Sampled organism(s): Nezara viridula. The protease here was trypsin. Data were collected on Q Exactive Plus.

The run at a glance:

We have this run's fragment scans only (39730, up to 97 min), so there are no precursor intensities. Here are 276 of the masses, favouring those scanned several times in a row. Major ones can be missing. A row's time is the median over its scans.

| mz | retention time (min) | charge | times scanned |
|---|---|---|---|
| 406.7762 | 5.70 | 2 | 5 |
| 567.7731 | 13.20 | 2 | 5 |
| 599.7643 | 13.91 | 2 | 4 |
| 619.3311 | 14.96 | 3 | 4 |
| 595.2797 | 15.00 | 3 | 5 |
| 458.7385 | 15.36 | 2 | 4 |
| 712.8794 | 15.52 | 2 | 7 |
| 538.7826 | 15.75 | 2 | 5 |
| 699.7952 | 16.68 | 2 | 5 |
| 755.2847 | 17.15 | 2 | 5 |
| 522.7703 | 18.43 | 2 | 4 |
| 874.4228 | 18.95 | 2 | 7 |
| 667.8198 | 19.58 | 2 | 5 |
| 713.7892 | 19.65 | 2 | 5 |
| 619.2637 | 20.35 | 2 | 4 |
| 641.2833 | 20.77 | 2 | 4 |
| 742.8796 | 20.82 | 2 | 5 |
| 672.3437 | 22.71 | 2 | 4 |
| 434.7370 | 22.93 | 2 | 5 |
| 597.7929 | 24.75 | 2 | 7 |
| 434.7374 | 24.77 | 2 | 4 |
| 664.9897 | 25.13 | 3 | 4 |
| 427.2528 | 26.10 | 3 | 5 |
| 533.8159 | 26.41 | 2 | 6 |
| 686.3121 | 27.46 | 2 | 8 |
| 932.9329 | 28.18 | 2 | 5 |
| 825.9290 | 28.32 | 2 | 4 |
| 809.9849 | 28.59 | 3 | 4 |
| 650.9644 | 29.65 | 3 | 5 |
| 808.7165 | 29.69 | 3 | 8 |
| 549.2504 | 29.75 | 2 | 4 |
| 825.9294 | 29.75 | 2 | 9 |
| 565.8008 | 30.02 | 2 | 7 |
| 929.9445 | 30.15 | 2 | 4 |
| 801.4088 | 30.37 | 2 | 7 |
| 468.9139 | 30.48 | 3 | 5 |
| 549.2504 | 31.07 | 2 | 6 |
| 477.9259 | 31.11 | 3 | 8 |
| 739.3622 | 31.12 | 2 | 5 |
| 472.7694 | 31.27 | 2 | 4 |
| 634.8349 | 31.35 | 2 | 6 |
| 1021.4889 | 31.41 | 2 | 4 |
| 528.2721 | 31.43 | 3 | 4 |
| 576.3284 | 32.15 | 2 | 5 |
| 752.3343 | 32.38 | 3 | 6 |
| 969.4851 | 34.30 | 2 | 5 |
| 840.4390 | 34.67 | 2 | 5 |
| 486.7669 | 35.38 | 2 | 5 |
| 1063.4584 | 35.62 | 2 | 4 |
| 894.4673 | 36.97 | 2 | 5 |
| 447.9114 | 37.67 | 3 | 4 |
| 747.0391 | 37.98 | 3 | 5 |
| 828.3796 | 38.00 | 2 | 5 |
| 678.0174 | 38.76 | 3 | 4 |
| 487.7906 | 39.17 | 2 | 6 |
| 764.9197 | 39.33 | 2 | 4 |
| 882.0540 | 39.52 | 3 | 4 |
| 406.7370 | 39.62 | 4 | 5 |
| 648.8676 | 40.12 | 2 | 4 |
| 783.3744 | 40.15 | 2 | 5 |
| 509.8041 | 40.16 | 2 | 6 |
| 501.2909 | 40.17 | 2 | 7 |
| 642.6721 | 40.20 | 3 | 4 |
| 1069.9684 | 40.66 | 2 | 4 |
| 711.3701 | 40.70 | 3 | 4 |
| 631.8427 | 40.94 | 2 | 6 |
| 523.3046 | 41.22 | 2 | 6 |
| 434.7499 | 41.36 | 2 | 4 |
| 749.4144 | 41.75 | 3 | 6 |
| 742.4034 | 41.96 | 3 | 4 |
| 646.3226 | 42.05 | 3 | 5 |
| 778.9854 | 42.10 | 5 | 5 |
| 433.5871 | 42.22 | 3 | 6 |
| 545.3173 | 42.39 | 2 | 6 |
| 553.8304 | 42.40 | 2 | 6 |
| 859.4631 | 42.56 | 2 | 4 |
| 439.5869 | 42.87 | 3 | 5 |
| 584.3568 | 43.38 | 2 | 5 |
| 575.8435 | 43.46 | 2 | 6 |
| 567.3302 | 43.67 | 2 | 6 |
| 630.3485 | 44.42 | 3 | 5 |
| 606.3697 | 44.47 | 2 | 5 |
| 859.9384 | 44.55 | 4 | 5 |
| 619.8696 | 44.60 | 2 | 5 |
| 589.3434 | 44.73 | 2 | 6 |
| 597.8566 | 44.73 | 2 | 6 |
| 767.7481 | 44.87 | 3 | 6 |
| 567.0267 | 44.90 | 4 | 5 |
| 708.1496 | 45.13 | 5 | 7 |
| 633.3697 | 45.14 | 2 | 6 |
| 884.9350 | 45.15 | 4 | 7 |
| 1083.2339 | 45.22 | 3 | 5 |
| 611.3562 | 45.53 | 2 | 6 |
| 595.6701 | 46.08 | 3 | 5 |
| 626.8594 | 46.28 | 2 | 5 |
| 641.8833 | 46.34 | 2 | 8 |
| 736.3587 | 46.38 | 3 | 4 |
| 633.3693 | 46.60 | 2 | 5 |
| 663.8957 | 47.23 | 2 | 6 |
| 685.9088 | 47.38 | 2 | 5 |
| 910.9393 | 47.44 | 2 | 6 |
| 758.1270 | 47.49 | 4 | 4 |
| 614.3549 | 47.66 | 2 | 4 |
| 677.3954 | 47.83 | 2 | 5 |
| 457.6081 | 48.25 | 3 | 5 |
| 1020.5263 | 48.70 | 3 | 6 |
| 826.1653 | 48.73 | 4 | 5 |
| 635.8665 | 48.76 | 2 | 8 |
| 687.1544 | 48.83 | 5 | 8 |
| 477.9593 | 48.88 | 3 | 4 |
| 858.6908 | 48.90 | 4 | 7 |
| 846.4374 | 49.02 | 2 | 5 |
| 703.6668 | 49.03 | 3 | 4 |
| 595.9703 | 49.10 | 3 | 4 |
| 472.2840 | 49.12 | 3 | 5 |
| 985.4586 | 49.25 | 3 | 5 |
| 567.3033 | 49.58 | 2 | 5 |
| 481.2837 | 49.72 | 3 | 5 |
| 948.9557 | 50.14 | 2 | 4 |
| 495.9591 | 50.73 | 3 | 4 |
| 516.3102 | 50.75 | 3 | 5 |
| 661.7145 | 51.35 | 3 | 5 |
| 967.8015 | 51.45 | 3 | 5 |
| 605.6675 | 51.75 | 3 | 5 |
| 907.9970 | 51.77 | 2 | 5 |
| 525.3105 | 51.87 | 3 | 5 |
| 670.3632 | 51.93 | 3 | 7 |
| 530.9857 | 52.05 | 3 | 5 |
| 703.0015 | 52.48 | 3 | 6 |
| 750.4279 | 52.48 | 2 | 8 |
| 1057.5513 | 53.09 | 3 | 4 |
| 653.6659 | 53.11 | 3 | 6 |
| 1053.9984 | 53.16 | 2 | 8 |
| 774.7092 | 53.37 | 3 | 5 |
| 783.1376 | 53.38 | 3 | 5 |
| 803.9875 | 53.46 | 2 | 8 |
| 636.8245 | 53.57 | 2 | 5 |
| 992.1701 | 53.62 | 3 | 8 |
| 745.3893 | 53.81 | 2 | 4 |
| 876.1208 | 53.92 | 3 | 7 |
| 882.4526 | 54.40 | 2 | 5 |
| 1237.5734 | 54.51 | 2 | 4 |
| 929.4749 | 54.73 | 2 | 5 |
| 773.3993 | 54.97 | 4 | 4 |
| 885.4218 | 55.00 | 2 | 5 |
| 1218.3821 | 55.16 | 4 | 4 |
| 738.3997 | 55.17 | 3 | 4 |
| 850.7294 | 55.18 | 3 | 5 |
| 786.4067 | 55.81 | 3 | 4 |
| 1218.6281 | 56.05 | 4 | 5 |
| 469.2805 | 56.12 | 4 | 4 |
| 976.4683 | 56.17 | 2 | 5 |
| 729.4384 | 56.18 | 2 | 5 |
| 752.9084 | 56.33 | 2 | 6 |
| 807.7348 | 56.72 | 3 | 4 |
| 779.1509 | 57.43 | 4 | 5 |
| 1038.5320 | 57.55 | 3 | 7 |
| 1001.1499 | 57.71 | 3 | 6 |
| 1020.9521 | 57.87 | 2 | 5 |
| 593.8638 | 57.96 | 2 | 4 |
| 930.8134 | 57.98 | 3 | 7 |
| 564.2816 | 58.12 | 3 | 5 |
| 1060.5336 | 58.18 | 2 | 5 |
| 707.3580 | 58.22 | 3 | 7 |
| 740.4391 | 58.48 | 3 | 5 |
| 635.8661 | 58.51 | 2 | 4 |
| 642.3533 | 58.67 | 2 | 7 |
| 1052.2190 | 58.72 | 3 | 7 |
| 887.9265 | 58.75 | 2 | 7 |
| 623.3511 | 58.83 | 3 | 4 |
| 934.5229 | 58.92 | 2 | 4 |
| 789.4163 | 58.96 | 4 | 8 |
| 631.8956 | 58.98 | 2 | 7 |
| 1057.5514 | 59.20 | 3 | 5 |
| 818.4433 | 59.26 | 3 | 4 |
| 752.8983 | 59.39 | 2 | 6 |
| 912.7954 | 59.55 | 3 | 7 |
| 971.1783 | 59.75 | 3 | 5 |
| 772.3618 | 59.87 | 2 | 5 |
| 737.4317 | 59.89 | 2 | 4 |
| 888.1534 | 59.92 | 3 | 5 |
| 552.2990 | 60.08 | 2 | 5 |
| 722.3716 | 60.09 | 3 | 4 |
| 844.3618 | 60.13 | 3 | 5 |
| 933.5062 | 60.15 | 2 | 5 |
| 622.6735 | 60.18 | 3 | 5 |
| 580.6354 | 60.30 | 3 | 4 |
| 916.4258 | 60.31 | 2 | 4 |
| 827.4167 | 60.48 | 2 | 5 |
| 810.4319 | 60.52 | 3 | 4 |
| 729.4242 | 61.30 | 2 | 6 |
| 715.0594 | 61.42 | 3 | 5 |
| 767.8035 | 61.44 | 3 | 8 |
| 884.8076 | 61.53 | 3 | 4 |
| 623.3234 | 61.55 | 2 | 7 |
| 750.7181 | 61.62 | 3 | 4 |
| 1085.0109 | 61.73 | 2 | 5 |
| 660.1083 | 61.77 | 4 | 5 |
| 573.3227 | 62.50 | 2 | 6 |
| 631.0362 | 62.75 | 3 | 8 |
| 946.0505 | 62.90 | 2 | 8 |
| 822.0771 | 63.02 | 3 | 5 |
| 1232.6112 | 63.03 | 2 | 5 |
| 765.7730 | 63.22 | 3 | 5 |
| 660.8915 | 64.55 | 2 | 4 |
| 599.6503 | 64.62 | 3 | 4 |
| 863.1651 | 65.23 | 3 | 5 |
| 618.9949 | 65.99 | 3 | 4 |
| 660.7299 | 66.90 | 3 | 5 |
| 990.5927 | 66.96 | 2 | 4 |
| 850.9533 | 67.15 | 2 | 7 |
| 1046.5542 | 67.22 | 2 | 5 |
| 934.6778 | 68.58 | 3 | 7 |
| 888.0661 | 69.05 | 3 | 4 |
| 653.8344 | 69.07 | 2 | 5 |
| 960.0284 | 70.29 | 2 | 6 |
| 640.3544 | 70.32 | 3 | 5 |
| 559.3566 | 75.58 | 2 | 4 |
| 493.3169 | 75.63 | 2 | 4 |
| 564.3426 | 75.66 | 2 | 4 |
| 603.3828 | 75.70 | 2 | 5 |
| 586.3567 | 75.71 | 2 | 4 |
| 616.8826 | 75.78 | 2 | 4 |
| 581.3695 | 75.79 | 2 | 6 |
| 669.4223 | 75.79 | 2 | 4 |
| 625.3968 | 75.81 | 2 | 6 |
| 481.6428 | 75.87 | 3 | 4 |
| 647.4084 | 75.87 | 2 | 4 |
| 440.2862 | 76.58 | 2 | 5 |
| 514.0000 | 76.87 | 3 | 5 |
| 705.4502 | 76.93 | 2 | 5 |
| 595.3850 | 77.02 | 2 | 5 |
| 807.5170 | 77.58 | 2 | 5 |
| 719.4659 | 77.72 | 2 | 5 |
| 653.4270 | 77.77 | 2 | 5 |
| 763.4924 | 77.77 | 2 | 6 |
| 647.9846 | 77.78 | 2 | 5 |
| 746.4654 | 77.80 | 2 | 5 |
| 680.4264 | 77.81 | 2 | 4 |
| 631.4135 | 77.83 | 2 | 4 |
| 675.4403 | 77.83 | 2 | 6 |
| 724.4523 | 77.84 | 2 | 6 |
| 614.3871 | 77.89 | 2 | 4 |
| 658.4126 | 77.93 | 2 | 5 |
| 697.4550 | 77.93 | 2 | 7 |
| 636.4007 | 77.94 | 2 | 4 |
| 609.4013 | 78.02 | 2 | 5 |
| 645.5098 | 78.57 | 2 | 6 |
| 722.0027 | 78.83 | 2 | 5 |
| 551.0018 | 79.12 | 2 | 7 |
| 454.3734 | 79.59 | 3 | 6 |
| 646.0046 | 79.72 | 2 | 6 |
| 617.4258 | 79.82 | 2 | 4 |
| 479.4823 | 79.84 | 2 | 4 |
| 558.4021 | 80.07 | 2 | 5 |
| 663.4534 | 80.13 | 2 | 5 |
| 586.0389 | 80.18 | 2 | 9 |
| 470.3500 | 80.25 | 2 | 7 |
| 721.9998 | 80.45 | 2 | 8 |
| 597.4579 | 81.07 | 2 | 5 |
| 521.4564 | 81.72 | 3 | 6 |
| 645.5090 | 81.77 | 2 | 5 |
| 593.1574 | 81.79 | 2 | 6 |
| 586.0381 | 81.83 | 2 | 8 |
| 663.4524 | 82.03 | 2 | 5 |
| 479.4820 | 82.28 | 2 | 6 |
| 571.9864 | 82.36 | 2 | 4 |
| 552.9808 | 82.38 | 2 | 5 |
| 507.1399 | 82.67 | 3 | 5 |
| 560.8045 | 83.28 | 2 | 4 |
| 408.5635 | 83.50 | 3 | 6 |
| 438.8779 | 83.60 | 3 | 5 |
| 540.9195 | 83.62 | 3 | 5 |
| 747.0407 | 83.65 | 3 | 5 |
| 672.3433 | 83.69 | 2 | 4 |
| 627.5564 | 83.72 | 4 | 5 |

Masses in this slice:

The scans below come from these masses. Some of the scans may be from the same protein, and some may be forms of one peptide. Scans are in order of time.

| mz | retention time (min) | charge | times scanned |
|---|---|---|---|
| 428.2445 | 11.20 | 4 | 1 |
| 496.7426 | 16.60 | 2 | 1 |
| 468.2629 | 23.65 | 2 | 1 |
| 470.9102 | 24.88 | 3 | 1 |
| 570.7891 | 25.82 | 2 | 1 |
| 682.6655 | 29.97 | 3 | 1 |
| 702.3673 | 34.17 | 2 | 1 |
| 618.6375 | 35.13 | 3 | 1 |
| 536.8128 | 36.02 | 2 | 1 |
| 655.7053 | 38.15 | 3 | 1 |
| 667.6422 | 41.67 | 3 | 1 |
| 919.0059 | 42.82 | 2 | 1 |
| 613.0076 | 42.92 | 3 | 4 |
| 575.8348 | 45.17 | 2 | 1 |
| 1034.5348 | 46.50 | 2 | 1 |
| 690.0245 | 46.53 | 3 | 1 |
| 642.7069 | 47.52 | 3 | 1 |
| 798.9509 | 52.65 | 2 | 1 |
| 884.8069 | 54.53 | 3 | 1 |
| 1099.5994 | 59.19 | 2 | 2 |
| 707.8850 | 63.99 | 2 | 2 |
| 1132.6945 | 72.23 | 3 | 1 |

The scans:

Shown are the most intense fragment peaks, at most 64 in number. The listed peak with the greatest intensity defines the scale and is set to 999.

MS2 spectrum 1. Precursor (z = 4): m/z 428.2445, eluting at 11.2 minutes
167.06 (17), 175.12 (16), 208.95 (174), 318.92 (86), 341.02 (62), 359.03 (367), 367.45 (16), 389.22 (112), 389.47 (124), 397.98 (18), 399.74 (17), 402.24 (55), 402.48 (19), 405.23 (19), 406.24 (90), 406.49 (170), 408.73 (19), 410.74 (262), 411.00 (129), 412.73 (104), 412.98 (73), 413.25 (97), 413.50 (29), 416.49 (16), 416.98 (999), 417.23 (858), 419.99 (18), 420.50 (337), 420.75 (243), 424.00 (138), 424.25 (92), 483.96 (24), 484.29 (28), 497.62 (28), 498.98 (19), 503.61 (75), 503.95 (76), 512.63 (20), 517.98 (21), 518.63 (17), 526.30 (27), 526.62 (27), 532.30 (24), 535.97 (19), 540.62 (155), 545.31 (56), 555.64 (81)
Identified fragments: nothing assigned
First choice: unidentified

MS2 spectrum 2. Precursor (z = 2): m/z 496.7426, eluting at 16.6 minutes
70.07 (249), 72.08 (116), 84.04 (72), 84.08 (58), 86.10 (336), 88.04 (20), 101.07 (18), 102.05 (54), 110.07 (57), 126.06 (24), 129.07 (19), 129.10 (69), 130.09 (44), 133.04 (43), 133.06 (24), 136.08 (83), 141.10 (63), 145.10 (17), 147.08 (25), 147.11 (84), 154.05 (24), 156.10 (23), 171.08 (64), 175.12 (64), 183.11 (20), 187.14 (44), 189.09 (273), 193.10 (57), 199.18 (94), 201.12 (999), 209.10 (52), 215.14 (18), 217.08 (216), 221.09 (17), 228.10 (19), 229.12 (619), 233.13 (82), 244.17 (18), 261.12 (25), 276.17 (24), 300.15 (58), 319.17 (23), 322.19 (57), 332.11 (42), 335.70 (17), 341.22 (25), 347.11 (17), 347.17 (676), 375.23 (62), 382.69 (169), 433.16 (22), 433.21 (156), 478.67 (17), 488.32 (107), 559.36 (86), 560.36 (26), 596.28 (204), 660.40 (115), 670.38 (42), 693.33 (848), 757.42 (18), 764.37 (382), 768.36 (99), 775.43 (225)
Identified fragments: 175.12 y1 +R | 319.17 y3 +SG | 433.21 y4 +N | 596.28 y5 +Y | 693.33 y6 +P | 347.17 y6 2+ | 764.37 y7 +A | 382.69 y7 2+ | 229.12 b2 +DI | 300.15 b3 +A | 88.04 a1 | 201.12 a2 | 233.13 int(PY-CO) | 261.12 int(PY) | 70.07 Imm-P | 86.10 Imm-L/I | 136.08 Imm-Y
First choice: DIAPYNSGR
How sure: 99%
From: FAM20 C-terminal domain-containing protein (NEZAVI_LOCUS2135, A0A9P0E6T4)

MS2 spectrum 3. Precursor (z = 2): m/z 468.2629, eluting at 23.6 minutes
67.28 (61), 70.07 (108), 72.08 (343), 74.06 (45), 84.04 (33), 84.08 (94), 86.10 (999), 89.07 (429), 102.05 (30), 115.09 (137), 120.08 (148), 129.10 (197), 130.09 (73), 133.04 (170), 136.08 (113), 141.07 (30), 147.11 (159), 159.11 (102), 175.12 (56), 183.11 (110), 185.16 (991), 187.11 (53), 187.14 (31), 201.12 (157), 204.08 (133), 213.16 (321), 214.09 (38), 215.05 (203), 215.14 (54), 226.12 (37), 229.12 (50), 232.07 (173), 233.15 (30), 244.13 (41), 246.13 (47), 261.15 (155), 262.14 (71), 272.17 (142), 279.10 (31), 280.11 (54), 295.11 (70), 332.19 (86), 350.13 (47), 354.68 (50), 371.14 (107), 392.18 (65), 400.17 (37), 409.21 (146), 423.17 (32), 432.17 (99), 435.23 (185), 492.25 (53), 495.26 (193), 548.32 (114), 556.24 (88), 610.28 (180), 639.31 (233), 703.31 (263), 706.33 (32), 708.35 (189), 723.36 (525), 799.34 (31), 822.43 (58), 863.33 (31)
Identified fragments: 147.11 y1 +K | 261.15 y2 +N | 332.19 y3 +A | 495.26 y4 +Y | 610.28 y5 +D | 723.36 y6 +I | 822.43 y7 +V | 213.16 b2 +LV | 129.10 y1-H2O | 130.09 y1-NH3 | 244.13 y2-NH3 | 706.33 y6-NH3 | 185.16 a2 | 201.12 int(ID-CO) | 229.12 int(ID) | 279.10 int(DY) | 350.13 int(DYA) | 392.18 int(IDY) | 72.08 Imm-V | 84.08 Imm-K-NH3 | 86.10 Imm-L/I | 136.08 Imm-Y
First choice: LVIDYANK
How sure: 99%
From: FAM20 C-terminal domain-containing protein (NEZAVI_LOCUS2135, A0A9P0E6T4)

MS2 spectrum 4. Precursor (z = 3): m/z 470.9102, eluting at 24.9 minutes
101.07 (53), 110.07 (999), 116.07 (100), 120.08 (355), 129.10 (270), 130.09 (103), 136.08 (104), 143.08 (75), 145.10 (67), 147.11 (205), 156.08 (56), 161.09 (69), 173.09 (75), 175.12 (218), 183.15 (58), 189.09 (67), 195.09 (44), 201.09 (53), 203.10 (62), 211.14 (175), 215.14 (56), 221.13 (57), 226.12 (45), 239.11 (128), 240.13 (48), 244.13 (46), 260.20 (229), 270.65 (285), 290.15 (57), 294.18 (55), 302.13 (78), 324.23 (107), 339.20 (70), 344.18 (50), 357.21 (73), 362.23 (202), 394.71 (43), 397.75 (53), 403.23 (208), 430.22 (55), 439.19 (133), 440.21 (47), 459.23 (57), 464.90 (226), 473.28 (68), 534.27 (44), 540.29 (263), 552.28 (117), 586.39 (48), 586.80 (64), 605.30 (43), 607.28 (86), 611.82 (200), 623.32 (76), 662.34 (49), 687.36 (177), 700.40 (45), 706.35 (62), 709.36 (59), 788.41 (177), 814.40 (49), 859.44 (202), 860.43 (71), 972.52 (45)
Identified fragments: 175.12 y1 +R | 290.15 y2 +D | 403.23 y3 +L | 540.29 y4 +H | 270.65 y4 2+ | 687.36 y5 +F | 344.18 y5 2+ | 788.41 y6 +T | 394.71 y6 2+ | 859.44 y7 +A | 430.22 y7 2+ | 972.52 y8 +I | 586.80 y10 2+ +AE | 239.11 b2 +HT | 439.19 b4 +AE | 552.28 b5 +I | 623.32 b6 +A | 534.27 b5-H2O | 605.30 b6-H2O | 706.35 b7-H2O | 464.90 prec-H2O 3+ | 145.10 int(TA-CO) | 173.09 int(TA) | 201.09 int(AE) | 302.13 int(TAE) | 110.07 Imm-H | 120.08 Imm-F
First choice: HTAEIATFHLDR
How sure: 99%
From: FAM20 C-terminal domain-containing protein (NEZAVI_LOCUS2135, A0A9P0E6T4)

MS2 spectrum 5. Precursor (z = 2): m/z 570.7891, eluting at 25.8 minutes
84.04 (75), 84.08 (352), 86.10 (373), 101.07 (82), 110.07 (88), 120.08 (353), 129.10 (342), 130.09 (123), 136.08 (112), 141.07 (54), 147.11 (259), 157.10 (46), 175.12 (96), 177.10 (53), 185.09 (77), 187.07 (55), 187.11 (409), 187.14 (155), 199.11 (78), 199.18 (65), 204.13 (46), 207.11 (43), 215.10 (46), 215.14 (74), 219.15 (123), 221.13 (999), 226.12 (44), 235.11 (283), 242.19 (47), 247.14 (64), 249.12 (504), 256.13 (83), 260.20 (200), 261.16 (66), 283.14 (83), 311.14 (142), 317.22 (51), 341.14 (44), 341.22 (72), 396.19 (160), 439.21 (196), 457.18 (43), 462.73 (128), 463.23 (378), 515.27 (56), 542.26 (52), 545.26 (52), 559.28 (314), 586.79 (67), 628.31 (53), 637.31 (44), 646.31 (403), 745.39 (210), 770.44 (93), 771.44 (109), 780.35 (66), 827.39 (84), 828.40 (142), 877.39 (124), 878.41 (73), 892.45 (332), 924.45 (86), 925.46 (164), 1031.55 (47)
Identified fragments: 147.11 y1 +K | 261.16 y2 +N | 559.28 y5 +PSN | 646.31 y6 +S | 745.39 y7 +V | 892.45 y8 +F | 249.12 b2 +TF | 396.19 b3 +F | 129.10 y1-H2O | 130.09 y1-NH3 | 542.26 y5-NH3 | 628.31 y6-H2O | 221.13 a2 | 84.08 Imm-K-NH3 | 120.08 Imm-F
First choice: TFFVSPSNNK
How sure: 99%
From: FAM20 C-terminal domain-containing protein (NEZAVI_LOCUS2135, A0A9P0E6T4)

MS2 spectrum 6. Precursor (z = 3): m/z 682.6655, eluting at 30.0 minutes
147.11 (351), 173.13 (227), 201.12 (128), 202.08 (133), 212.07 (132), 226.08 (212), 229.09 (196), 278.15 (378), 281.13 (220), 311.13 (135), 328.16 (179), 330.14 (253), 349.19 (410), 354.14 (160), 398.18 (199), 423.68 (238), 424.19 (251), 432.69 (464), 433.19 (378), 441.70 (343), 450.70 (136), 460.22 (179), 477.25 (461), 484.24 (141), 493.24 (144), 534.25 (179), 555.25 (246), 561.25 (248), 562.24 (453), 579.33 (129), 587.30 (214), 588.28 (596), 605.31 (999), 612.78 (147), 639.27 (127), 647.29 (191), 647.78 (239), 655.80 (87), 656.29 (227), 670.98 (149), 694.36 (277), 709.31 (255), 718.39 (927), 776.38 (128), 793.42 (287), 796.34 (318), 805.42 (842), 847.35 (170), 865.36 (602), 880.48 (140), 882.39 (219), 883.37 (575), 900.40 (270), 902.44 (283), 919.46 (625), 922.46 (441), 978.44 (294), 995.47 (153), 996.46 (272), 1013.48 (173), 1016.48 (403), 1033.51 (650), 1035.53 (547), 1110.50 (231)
Identified fragments: nothing assigned
First choice: no peptide assigned

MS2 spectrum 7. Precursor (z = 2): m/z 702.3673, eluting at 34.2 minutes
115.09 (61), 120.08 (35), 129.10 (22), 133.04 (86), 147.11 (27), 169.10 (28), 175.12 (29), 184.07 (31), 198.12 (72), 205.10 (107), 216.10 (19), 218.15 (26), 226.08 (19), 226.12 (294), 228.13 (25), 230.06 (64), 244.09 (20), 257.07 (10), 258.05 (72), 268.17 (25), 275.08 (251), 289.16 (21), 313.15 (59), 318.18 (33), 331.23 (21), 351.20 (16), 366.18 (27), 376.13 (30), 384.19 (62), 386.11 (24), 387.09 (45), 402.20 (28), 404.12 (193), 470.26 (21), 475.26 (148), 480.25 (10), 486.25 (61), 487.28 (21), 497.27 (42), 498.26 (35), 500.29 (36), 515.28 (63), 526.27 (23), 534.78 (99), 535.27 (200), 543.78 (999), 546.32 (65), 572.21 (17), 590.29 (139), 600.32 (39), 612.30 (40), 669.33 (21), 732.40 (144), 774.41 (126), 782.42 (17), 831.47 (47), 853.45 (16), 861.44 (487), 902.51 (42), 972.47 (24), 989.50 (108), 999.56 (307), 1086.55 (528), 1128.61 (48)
Identified fragments: 175.12 y1 +R | 289.16 y2 +N | 475.26 y4 +SV | 590.29 y5 +D | 774.41 y7 +AI | 861.44 y8 +S | 989.50 y9 +Q | 1086.55 y10 +P | 543.78 y10 2+ | 600.32 y11 2+ +I | 205.10 b2 +FG | 318.18 b3 +I | 972.47 y9-NH3 | 486.25 y9-H2O 2+ | 534.78 y10-H2O 2+ | 535.27 y10-NH3 2+ | 526.27 b5-NH3 | 198.12 int(PQ-CO) | 216.10 int(QS) | 226.12 int(PQ) | 268.17 int(GIP) | 313.15 int(PQS) | 384.19 int(PQSA) | 497.27 int(PQSAI) | 612.30 int(PQSAID) | 120.08 Imm-F
First choice: FGIPQSAIDSVNR
How sure: 99%
From: Isocitrate dehydrogenase [NAD] subunit, mitochondrial (NEZAVI_LOCUS12285, A0A9P0HKR1)
Likely interfering peptide: C[Carbamidomethyl]NEPAVWSQLAK, charge 2, m/z 701.84; its peaks: 147.11 y1 | 218.15 y2 | 275.08 b2 | 331.23 y3 | 404.12 b3 | 546.32 y5 | 572.21 b5 | 732.40 y6 | 831.47 y7 | 902.51 y8 | 999.56 y9 | 1128.61 y10

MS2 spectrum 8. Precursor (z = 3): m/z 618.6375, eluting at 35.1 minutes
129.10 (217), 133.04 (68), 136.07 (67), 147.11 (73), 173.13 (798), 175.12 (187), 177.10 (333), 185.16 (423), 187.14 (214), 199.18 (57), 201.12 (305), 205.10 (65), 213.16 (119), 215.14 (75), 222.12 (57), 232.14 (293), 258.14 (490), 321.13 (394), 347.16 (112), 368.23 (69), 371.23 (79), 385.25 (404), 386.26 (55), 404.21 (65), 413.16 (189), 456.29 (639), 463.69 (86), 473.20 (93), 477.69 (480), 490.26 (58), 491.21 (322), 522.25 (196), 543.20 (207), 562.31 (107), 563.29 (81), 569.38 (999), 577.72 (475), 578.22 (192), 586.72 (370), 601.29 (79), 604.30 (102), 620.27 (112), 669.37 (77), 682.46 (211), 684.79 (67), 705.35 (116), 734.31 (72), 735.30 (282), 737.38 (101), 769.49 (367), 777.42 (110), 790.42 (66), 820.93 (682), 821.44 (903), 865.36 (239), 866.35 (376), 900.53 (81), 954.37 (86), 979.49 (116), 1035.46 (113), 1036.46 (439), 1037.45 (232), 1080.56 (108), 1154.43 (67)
Identified fragments: 175.12 y1 +R | 385.25 y3 +PL | 456.29 y4 +A | 569.38 y5 +L | 682.46 y6 +I | 769.49 y7 +S | 900.53 y8 +M | 205.10 b2 +GF | 413.16 b8 2+ | 954.37 b9 +E | 477.69 b9 2+ | 543.20 b10 2+ +M | 586.72 b11 2+ +S | 368.23 y3-NH3 | 1154.43 b11-H2O | 577.72 b11-H2O 2+ | 177.10 a2
First choice: GFGSHSHDEMSILAPLR
How sure: 99%
From: FAM20 C-terminal domain-containing protein (NEZAVI_LOCUS2135, A0A9P0E6T4)

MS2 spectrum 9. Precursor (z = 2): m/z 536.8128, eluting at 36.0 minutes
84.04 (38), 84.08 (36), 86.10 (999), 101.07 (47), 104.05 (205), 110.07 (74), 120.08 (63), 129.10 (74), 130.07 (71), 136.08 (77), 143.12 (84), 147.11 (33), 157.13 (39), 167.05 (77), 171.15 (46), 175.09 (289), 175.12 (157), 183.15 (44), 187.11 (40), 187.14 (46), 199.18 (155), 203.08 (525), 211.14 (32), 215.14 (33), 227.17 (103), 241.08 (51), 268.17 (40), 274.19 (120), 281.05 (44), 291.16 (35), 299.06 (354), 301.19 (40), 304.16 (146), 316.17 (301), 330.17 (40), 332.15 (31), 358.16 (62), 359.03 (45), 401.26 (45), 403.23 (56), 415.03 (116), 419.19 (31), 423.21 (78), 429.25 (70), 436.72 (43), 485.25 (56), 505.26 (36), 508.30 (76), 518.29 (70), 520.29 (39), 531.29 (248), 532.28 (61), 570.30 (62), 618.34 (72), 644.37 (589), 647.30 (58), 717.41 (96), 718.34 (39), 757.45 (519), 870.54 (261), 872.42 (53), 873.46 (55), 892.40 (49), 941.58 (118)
Identified fragments: 175.12 y1 +R | 274.19 y2 +V | 403.23 y3 +E | 531.29 y4 +Q | 644.37 y5 +L | 757.45 y6 +I | 870.54 y7 +I | 941.58 y8 +A | 203.08 b2 +MA | 316.17 b3 +I | 429.25 b4 +I | 175.09 a2 | 401.26 a4 | 199.18 int(II-CO) | 227.17 int(II) | 84.04 Imm-E-H2O | 86.10 Imm-L/I | 101.07 Imm-Q | 104.05 Imm-M
First choice: MAIILQEVR
How sure: 99%
From: FAM20 C-terminal domain-containing protein (NEZAVI_LOCUS2135, A0A9P0E6T4)

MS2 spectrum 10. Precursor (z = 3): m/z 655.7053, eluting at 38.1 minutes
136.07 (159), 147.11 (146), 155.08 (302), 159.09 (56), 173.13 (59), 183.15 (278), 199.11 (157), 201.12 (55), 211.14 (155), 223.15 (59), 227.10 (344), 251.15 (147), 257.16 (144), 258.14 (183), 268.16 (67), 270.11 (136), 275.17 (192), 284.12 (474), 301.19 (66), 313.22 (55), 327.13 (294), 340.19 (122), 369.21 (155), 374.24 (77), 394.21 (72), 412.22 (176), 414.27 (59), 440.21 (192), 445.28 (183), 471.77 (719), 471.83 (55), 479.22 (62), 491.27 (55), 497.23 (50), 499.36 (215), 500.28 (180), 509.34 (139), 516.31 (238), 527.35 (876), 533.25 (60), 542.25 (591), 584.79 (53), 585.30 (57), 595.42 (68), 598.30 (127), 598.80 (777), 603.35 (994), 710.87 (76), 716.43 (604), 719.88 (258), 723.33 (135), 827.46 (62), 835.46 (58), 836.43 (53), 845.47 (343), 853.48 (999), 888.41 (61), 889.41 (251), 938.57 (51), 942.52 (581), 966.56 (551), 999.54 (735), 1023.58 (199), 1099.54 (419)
Identified fragments: 147.11 y1 +K | 275.17 y2 +Q | 374.24 y3 +V | 445.28 y4 +A | 516.31 y5 +A | 603.35 y6 +S | 716.43 y7 +I | 845.47 y8 +E | 942.52 y9 +P | 471.77 y9 2+ | 999.54 y10 +G | 500.28 y10 2+ | 719.88 y15 2+ | 301.19 b3 +KAT | 414.27 b4 +L | 527.35 b5 +I | 853.48 b9 | 966.56 b10 +I | 1023.58 b11 +G | 257.16 y2-H2O | 258.14 y2-NH3 | 827.46 y8-H2O | 491.27 y10-H2O 2+ | 710.87 y15-H2O 2+ | 509.34 b5-H2O | 835.46 b9-H2O | 499.36 a5 | 938.57 a10 | 155.08 int(PG) | 173.13 int(IS-CO) | 183.15 int(IP-CO) | 199.11 int(PE-CO) | 201.12 int(IS) | 211.14 int(IP) | 227.10 int(PE) | 268.16 int(IPG) | 270.11 int(PGD) | 284.12 int(GPE) | 327.13 int(PGDG) | 340.19 int(PEI) | 440.21 int(PGDGI) | 497.23 int(PGDGIG)
First choice: KATLIPGDGIGPEISAAVQK
How sure: 99%
From: Isocitrate dehydrogenase [NAD] subunit, mitochondrial (NEZAVI_LOCUS12285, A0A9P0HKR1)

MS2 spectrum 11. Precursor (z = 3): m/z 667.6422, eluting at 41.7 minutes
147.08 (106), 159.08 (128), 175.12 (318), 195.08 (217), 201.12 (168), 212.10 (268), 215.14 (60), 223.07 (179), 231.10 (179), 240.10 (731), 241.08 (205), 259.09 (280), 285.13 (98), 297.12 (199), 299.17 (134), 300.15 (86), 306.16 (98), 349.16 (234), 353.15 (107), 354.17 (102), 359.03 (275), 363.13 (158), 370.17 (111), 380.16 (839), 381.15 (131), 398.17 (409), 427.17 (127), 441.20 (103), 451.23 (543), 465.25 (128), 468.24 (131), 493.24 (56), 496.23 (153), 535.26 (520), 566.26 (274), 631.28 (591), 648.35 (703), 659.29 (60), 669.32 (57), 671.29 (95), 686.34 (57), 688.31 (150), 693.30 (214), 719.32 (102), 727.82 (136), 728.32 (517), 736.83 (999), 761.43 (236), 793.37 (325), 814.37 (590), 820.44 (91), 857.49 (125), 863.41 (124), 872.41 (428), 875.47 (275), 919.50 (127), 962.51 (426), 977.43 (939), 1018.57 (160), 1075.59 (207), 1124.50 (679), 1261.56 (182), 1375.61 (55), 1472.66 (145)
Identified fragments: 175.12 y1 +R | 451.23 y3 +FE | 566.26 y4 +D | 814.37 y6 +FT | 977.43 y7 +Y | 1124.50 y8 +F | 1261.56 y9 +H | 631.28 y9 2+ | 1375.61 y10 +N | 688.31 y10 2+ | 1472.66 y11 +P | 736.83 y11 2+ | 793.37 y12 2+ +L | 872.41 y14 2+ +GT | 727.82 y11-H2O 2+ | 728.32 y11-NH3 2+ | 863.41 y14-H2O 2+ | 240.10 b2-H2O | 241.08 b2-NH3 | 297.12 b3-H2O | 398.17 b4-H2O | 159.08 int(GT) | 212.10 int(PN) | 215.14 int(TL) | 285.13 int(HF) | 349.16 int(PNH) | 496.23 int(PNHF) | 659.29 int(PNHFY)
First choice: EQGTLPNHFYFTDFER
How sure: 99%
From: FAM20 C-terminal domain-containing protein (NEZAVI_LOCUS2135, A0A9P0E6T4)
Likely interfering peptide: EELSNILTQMR, charge 2, m/z 667.34; its peaks: 259.09 b2 | 306.16 y2 | 535.26 y4 | 648.35 y5 | 686.34 b6 | 761.43 y6 | 875.47 y7 | 962.51 y8 | 1075.59 y9

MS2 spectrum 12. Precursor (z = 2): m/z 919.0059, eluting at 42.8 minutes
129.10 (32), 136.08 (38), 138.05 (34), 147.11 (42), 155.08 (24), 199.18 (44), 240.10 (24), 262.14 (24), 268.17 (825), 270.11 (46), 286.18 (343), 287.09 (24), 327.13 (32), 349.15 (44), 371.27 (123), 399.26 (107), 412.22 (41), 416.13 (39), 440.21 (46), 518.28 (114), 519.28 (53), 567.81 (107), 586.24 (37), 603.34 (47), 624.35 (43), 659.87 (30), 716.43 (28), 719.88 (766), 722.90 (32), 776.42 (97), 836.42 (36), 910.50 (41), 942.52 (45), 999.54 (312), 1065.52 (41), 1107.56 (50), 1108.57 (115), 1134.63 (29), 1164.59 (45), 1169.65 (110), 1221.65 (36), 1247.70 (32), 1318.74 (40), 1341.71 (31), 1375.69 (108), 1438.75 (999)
Compared with scan 10, the neutral mass is about 128.10 Da lighter. Shared peaks include scan 10's y1, y6, y7, y9, y10 and y15 2+. Moved by the same mass: that scan's b4 to 286.18 (b3 here), b5 to 399.26 (b4 here).
Identified fragments: 147.11 y1 +K | 603.34 y6 | 716.43 y7 +I | 942.52 y9 +PE | 999.54 y10 +G | 1169.65 y12 +GI | 1341.71 y14 +GD | 1438.75 y15 +P | 719.88 y15 2+ | 776.42 y16 2+ +I | 286.18 b3 +ATL | 399.26 b4 +I | 129.10 y1-H2O | 155.08 b2-H2O | 268.17 b3-H2O | 371.27 a4 | 910.50 prec-NH3 2+ | 270.11 int(PGD) | 327.13 int(PGDG) | 440.21 int(PGDGI)
First choice: ATLIPGDGIGPEISAAVQK
How sure: 99%
From: Isocitrate dehydrogenase [NAD] subunit, mitochondrial (NEZAVI_LOCUS12285, A0A9P0HKR1)

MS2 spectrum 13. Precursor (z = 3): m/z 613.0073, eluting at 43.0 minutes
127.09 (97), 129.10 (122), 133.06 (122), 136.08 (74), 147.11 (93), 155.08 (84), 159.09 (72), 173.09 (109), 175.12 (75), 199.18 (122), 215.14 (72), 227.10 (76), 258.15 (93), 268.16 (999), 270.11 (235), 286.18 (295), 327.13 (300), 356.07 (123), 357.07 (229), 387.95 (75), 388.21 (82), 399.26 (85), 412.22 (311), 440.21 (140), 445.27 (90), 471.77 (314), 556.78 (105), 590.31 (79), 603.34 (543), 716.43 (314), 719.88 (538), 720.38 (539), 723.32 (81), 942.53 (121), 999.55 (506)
Same neutral mass as scan 12, at another charge and at about the same time. Shared peaks include scan 12's b3, b4, y1, y6, y7, y9, y10 and y15 2+.
Identified fragments: 147.11 y1 +K | 445.27 y4 +AVQ | 603.34 y6 +SA | 716.43 y7 +I | 942.53 y9 +PE | 471.77 y9 2+ | 999.55 y10 +G | 719.88 y15 2+ | 173.09 b2 +AT | 286.18 b3 +L | 399.26 b4 +I | 129.10 y1-H2O | 258.15 y2-NH3 | 155.08 b2-H2O | 268.16 b3-H2O | 215.14 int(TL) | 227.10 int(PE) | 270.11 int(PGD) | 327.13 int(PGDG) | 440.21 int(PGDGI) | 720.38 y15 2+ 13C
First choice: ATLIPGDGIGPEISAAVQK
How sure: 99%
From: Isocitrate dehydrogenase [NAD] subunit, mitochondrial (NEZAVI_LOCUS12285, A0A9P0HKR1)

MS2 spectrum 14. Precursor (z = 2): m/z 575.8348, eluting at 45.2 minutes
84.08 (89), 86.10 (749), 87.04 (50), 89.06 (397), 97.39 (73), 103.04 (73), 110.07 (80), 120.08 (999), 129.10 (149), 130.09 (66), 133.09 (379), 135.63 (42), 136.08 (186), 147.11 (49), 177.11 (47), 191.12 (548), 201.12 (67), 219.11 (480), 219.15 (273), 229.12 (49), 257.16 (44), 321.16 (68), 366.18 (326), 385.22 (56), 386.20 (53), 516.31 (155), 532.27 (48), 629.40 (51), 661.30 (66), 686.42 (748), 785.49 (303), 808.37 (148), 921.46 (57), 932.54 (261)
Identified fragments: 147.11 y1 +K | 516.31 y4 +LQQ | 629.40 y5 +L | 686.42 y6 +G | 785.49 y7 +V | 219.11 b2 +AF | 366.18 b3 +F | 129.10 y1-H2O | 130.09 y1-NH3 | 257.16 y2-H2O | 385.22 y3-H2O | 386.20 y3-NH3 | 191.12 a2 | 84.08 Imm-K-NH3 | 86.10 Imm-L/I | 120.08 Imm-F
First choice: AFFVGLLQQK
How sure: 99%
From: Small ribosomal subunit protein uS5m (NEZAVI_LOCUS85, A0A9P0E532)

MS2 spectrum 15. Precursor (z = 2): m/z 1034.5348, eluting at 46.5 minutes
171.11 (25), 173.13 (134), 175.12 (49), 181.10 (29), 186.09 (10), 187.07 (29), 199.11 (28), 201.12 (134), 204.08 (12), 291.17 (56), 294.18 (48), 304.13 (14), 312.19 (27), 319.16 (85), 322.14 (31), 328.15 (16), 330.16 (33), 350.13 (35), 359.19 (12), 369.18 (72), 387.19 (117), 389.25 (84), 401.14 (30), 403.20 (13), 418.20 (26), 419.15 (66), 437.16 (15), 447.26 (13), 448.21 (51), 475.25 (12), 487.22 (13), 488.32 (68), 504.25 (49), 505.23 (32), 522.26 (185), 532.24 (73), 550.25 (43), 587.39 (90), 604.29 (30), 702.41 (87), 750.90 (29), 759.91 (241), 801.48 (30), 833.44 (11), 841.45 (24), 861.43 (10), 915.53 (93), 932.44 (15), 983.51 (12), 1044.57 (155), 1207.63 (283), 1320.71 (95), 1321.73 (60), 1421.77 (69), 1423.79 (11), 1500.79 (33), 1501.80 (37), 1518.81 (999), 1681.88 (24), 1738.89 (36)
Identified fragments: 175.12 y1 +R | 389.25 y3 +TI | 488.32 y4 +V | 587.39 y5 +V | 702.41 y6 +D | 801.48 y7 +V | 915.53 y8 +N | 1044.57 y9 +E | 1207.63 y10 +Y | 1320.71 y11 +L | 1421.77 y12 +T | 1518.81 y13 +P | 759.91 y13 2+ | 1681.88 y14 +Y | 841.45 y14 2+ | 1738.89 y15 +G | 201.12 b2 +SI | 330.16 b3 +E | 387.19 b4 +G | 550.25 b5 +Y | 861.43 b8 +PTL | 1500.79 y13-H2O | 1501.80 y13-NH3 | 750.90 y13-H2O 2+ | 369.18 b4-H2O | 532.24 b5-H2O | 173.13 a2 | 359.19 a4 | 522.26 a5 | 833.44 a8 | 171.11 int(PT-CO) | 181.10 int(PT-H2O) | 187.07 int(EG) | 199.11 int(PT) | 294.18 int(PTL-H2O) | 312.19 int(PTL) | 350.13 int(EGY) | 475.25 int(YPTL) | 604.29 int(PTLYE)
First choice: SIEGYPTLYENVDVVTIR
How sure: 99%
From: Isocitrate dehydrogenase [NAD] subunit, mitochondrial (NEZAVI_LOCUS12285, A0A9P0HKR1)

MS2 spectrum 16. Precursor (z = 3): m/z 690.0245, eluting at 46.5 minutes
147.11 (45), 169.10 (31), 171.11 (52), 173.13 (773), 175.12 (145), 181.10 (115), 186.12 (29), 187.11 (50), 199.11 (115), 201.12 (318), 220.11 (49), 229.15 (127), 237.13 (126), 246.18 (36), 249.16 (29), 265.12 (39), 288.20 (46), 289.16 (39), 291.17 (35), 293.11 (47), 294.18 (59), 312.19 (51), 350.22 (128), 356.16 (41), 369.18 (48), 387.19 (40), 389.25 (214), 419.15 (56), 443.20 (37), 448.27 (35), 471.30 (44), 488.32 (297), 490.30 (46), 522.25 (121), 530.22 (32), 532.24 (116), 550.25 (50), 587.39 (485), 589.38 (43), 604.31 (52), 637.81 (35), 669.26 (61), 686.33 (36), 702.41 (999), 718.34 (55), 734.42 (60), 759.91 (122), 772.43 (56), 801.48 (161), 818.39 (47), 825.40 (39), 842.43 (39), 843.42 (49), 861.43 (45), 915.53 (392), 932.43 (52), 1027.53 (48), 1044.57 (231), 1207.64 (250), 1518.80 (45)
The same neutral mass as scan 15, in a different charge state and at about the same time. Recurring here: scan 15's y5, y6, y7, y8, y9, y10, y13 and y13 2+.
Identified fragments: 175.12 y1 +R | 288.20 y2 +I | 389.25 y3 +T | 488.32 y4 +V | 587.39 y5 +V | 702.41 y6 +D | 801.48 y7 +V | 915.53 y8 +N | 1044.57 y9 +E | 1207.64 y10 +Y | 1518.80 y13 +PTL | 759.91 y13 2+ | 201.12 b2 +SI | 387.19 b4 +EG | 550.25 b5 +Y | 861.43 b8 +PTL | 186.12 y3-H2O 2+ | 471.30 y4-NH3 | 1027.53 y9-NH3 | 369.18 b4-H2O | 532.24 b5-H2O | 843.42 b8-H2O | 173.13 a2 | 522.25 a5 | 171.11 int(PT-CO) | 181.10 int(PT-H2O) | 199.11 int(PT) | 265.12 int(YE-CO) | 293.11 int(YE) | 294.18 int(PTL-H2O) | 312.19 int(PTL) | 718.34 int(PTLYEN)
First choice: SIEGYPTLYENVDVVTIR
How sure: 99%
From: Isocitrate dehydrogenase [NAD] subunit, mitochondrial (NEZAVI_LOCUS12285, A0A9P0HKR1)

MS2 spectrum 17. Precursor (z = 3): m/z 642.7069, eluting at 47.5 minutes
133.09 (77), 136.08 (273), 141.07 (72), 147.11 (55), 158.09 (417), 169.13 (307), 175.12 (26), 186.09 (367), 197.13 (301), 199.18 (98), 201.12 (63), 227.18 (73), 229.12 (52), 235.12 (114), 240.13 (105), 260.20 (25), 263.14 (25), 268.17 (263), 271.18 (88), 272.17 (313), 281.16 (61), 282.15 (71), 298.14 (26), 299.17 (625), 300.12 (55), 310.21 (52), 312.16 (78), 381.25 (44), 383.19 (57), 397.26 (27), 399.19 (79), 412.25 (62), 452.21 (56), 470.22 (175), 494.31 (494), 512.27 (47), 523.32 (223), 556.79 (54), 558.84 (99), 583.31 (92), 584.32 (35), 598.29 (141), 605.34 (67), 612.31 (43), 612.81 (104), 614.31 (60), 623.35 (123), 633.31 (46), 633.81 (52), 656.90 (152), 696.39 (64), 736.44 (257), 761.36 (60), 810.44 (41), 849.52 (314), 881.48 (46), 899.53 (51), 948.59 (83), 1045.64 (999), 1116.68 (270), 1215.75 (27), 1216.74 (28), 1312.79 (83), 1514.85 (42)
Identified fragments: 147.11 y1 +K | 260.20 y2 +L | 397.26 y3 +H | 494.31 y4 +P | 623.35 y5 +E | 736.44 y6 +L | 849.52 y7 +L | 948.59 y8 +V | 1045.64 y9 +P | 523.32 y9 2+ | 1116.68 y10 +A | 558.84 y10 2+ | 1215.75 y11 +V | 1312.79 y12 +P | 656.90 y12 2+ | 1514.85 y14 +SD | 186.09 b2 +NA | 299.17 b3 +L | 412.25 b4 +L | 614.31 b6 +SD | 810.44 b8 +PV | 881.48 b9 +A | 605.34 y5-H2O | 281.16 b3-H2O | 282.15 b3-NH3 | 158.09 a2 | 271.18 a3 | 169.13 int(PV-CO) | 197.13 int(PV) | 199.18 int(LL-CO) | 201.12 int(LS) | 227.18 int(LL) | 235.12 int(PH) | 268.17 int(PVA) | 300.12 int(SDP) | 310.21 int(PVL) | 312.16 int(DPV) | 381.25 int(APVL) | 383.19 int(DPVA) | 399.19 int(SDPV) | 1216.74 y11 13C
First choice: NALLSDPVAPVLLEPHLK
How sure: 99%
From: FAM20 C-terminal domain-containing protein (NEZAVI_LOCUS2135, A0A9P0E6T4)

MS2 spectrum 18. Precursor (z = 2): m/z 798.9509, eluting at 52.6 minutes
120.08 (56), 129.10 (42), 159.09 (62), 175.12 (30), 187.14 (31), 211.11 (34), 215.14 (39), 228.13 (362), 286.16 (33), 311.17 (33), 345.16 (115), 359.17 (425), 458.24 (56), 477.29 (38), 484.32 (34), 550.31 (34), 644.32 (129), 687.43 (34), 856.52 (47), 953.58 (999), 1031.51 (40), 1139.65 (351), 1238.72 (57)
Identified fragments: 175.12 y1 +R | 484.32 y4 +PVI | 856.52 y8 | 953.58 y9 +P | 477.29 y9 2+ | 1139.65 y10 +W | 1238.72 y11 +V | 228.13 b2 +IN | 359.17 b3 +M | 458.24 b4 +V | 644.32 b5 +W | 211.11 b2-NH3 | 187.14 int(LT-CO) | 215.14 int(LT) | 286.16 int(VW) | 345.16 int(NMV) | 159.09 Imm-W
First choice: INMVWPGLTTPVIR
How sure: 99%
From: Small ribosomal subunit protein uS5m (NEZAVI_LOCUS85, A0A9P0E532)

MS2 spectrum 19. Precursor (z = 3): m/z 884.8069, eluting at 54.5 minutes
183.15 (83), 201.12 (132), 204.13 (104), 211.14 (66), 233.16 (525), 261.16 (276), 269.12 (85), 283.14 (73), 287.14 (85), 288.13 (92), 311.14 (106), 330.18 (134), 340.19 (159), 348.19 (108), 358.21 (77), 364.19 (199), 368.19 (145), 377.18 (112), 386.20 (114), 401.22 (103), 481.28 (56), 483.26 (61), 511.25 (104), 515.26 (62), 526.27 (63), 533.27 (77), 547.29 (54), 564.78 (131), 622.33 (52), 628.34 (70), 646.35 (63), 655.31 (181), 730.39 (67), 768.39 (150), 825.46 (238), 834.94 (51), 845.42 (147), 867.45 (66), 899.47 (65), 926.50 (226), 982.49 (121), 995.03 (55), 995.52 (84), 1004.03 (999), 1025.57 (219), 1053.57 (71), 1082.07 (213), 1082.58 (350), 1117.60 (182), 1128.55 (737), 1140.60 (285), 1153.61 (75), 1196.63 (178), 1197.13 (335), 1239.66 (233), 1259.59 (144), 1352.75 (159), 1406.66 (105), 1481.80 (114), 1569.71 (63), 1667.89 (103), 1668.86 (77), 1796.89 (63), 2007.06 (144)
Identified fragments: 204.13 y2 +GK | 825.46 y8 | 926.50 y9 +T | 1025.57 y10 +V | 1140.60 y11 +D | 1239.66 y12 +V | 1352.75 y13 +I | 1481.80 y14 +E | 2007.06 y18 | 1004.03 y18 2+ | 1053.57 y19 2+ +V | 1082.07 y20 2+ +G | 1117.60 y21 2+ +A | 1196.63 y23 2+ +SA | 261.16 b2 +IF | 348.19 b3 +S | 547.29 b6 +AAG | 646.35 b7 +V | 995.03 y18-H2O 2+ | 995.52 y18-NH3 2+ | 330.18 b3-H2O | 401.22 b4-H2O | 628.34 b7-H2O | 1153.61 b11-H2O | 233.16 a2 | 183.15 int(PI-CO) | 201.12 int(VT) | 211.14 int(PI) | 287.14 int(SAAG) | 340.19 int(PIE) | 377.18 int(FSAA) | 526.27 int(PIEW) | 622.33 int(PVRGPD) | 655.31 int(PIEWE) | 768.39 int(PIEWEI) | 1082.58 y20 2+ 13C | 1197.13 y23 2+ 13C
First choice: IFSAAGVPIEWEIVDVTPVRGPDGK
How sure: 99%
From: Isocitrate dehydrogenase [NAD] subunit, mitochondrial (NEZAVI_LOCUS12285, A0A9P0HKR1)

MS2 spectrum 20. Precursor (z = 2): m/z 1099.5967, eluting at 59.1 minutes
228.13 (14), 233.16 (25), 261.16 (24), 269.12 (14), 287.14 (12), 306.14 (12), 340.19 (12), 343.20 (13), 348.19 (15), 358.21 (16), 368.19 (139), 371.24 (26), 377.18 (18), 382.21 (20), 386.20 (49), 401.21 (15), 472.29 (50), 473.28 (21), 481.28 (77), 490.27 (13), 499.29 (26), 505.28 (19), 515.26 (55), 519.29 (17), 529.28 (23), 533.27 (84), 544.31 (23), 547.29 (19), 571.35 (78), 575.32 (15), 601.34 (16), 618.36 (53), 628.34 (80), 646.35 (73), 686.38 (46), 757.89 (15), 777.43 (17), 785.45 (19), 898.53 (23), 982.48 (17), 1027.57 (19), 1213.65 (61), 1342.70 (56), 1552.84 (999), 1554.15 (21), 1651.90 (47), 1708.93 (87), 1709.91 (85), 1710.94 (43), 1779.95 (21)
Compared with scan 19, the neutral mass is about 454.22 Da lighter. Recurring here: scan 19's b2, b3, b6 and b7. Moved by the same mass: that scan's y8 to 371.24 (y3 here), y9 to 472.29 (y4 here), y10 to 571.35 (y5 here), y11 to 686.38 (y6 here), y12 to 785.45 (y7 here).
Identified fragments: 371.24 y3 +PVR | 472.29 y4 +T | 571.35 y5 +V | 686.38 y6 +D | 785.45 y7 +V | 898.53 y8 +I | 1027.57 y9 +E | 1213.65 y10 +W | 1342.70 y11 +E | 1552.84 y13 +PI | 1651.90 y14 +V | 1708.93 y15 +G | 1779.95 y16 +A | 261.16 b2 +IF | 348.19 b3 +S | 490.27 b5 +AA | 547.29 b6 +G | 646.35 b7 +V | 401.21 b4-H2O | 529.28 b6-H2O | 628.34 b7-H2O | 233.16 a2 | 519.29 a6 | 618.36 a7 | 228.13 int(AGV) | 306.14 int(FSA) | 377.18 int(FSAA)
First choice: IFSAAGVPIEWEIVDVTPVR
How sure: 99%
From: Isocitrate dehydrogenase [NAD] subunit, mitochondrial (NEZAVI_LOCUS12285, A0A9P0HKR1)

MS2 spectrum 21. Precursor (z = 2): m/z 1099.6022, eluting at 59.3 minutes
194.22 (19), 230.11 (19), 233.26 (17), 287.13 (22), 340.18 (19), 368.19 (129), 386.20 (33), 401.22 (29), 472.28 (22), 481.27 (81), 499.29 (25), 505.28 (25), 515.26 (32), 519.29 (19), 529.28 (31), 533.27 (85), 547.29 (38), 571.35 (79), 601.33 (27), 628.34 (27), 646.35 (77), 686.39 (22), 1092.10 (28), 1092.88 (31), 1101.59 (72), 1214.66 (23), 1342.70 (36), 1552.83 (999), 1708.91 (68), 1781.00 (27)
Same precursor as scan 20 and at about the same time. Shared peaks include that scan's b6, b7, y4, y5, y6, y11, y13 and y15.
Identified fragments: 472.28 y4 | 571.35 y5 +V | 686.39 y6 +D | 1342.70 y11 | 1552.83 y13 +PI | 1708.91 y15 +GV | 547.29 b6 | 646.35 b7 +V | 401.22 b4-H2O | 529.28 b6-H2O | 628.34 b7-H2O | 519.29 a6 | 230.11 int(SAA) | 287.13 int(SAAG)
First choice: IFSAAGVPIEWEIVDVTPVR
How sure: 90%
From: Isocitrate dehydrogenase [NAD] subunit, mitochondrial (NEZAVI_LOCUS12285, A0A9P0HKR1)

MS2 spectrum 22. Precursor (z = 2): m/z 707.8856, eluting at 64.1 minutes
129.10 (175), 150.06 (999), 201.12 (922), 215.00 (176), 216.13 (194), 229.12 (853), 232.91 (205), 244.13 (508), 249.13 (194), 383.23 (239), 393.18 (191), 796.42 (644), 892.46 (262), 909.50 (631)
Identified fragments: 150.06 y1 +M | 249.13 y2 +V | 393.18 y4 +SG | 229.12 b2 +DL | 796.42 b8 | 909.50 b9 +L | 892.46 b9-NH3 | 201.12 a2 | 244.13 int(SGV) | 383.23 int(PTAL)
First choice: DLANPTALLLSGVM
How sure: 90%
From: Isocitrate dehydrogenase [NAD] subunit, mitochondrial (NEZAVI_LOCUS12285, A0A9P0HKR1)

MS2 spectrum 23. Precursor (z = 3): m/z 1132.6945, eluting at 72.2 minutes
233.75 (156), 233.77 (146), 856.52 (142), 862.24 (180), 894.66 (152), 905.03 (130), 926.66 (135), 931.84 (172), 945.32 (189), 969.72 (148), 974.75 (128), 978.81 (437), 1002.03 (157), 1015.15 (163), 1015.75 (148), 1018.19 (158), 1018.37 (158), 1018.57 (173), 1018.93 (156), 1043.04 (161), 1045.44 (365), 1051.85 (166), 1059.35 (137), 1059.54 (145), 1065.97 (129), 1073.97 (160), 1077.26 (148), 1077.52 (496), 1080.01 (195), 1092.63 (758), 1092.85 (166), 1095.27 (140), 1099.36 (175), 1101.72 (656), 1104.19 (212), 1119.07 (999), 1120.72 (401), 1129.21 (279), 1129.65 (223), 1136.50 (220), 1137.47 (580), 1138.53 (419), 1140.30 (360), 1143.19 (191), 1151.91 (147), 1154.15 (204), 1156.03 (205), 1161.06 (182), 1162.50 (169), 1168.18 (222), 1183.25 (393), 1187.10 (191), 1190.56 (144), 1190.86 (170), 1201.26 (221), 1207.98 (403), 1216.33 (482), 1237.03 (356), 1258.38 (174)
Identified fragments: nothing assigned
First choice: not identified

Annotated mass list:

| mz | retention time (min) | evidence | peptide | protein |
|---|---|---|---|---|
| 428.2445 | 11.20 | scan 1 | unlabelled | - |
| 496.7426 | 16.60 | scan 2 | DIAPYNSGR | FAM20 C-terminal domain-containing protein (A0A9P0E6T4) |
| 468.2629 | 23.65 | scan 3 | LVIDYANK | FAM20 C-terminal domain-containing protein (A0A9P0E6T4) |
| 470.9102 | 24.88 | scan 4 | HTAEIATFHLDR | FAM20 C-terminal domain-containing protein (A0A9P0E6T4) |
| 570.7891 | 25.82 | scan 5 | TFFVSPSNNK | FAM20 C-terminal domain-containing protein (A0A9P0E6T4) |
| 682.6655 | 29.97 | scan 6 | unlabelled | - |
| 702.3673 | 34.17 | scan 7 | FGIPQSAIDSVNR | Isocitrate dehydrogenase [NAD] subunit, mitochondrial (A0A9P0HKR1) |
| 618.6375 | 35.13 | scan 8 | GFGSHSHDEMSILAPLR | FAM20 C-terminal domain-containing protein (A0A9P0E6T4) |
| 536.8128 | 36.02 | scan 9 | MAIILQEVR | FAM20 C-terminal domain-containing protein (A0A9P0E6T4) |
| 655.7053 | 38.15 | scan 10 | KATLIPGDGIGPEISAAVQK | Isocitrate dehydrogenase [NAD] subunit, mitochondrial (A0A9P0HKR1) |
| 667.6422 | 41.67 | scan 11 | EQGTLPNHFYFTDFER | FAM20 C-terminal domain-containing protein (A0A9P0E6T4) |
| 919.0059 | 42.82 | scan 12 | ATLIPGDGIGPEISAAVQK | Isocitrate dehydrogenase [NAD] subunit, mitochondrial (A0A9P0HKR1) |
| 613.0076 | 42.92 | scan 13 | ATLIPGDGIGPEISAAVQK | Isocitrate dehydrogenase [NAD] subunit, mitochondrial (A0A9P0HKR1) |
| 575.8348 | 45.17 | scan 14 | AFFVGLLQQK | Small ribosomal subunit protein uS5m (A0A9P0E532) |
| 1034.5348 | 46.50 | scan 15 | SIEGYPTLYENVDVVTIR | Isocitrate dehydrogenase [NAD] subunit, mitochondrial (A0A9P0HKR1) |
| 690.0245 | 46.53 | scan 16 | SIEGYPTLYENVDVVTIR | Isocitrate dehydrogenase [NAD] subunit, mitochondrial (A0A9P0HKR1) |
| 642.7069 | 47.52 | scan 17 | NALLSDPVAPVLLEPHLK | FAM20 C-terminal domain-containing protein (A0A9P0E6T4) |
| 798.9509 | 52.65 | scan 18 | INMVWPGLTTPVIR | Small ribosomal subunit protein uS5m (A0A9P0E532) |
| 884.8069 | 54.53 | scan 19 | IFSAAGVPIEWEIVDVTPVRGPDGK | Isocitrate dehydrogenase [NAD] subunit, mitochondrial (A0A9P0HKR1) |
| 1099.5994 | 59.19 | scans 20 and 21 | IFSAAGVPIEWEIVDVTPVR | Isocitrate dehydrogenase [NAD] subunit, mitochondrial (A0A9P0HKR1) |
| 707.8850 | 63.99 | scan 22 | DLANPTALLLSGVM | Isocitrate dehydrogenase [NAD] subunit, mitochondrial (A0A9P0HKR1) |
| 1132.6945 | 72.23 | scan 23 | unlabelled | - |

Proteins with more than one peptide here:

- Scans 2, 3, 4, 5, 8, 9, 11 and 17: 8 peptides of FAM20 C-terminal domain-containing protein (NEZAVI_LOCUS2135, A0A9P0E6T4). These scans cover residues 164-171, 184-211, 243-252, 322-330, 373-389, 418-435 and 441-449 of its 473 residues.
- Scans 7, 10, 12, 13, 15, 16, 19, 20, 21 and 22: 7 peptides of Isocitrate dehydrogenase [NAD] subunit, mitochondrial (NEZAVI_LOCUS12285, A0A9P0HKR1). These scans cover residues 25-82, 121-138 and 291-304 of its 404 residues.
- Scans 14 and 18: 2 peptides of Small ribosomal subunit protein uS5m (NEZAVI_LOCUS85, A0A9P0E532). These scans cover residues 94-107 and 303-312 of its 421 residues.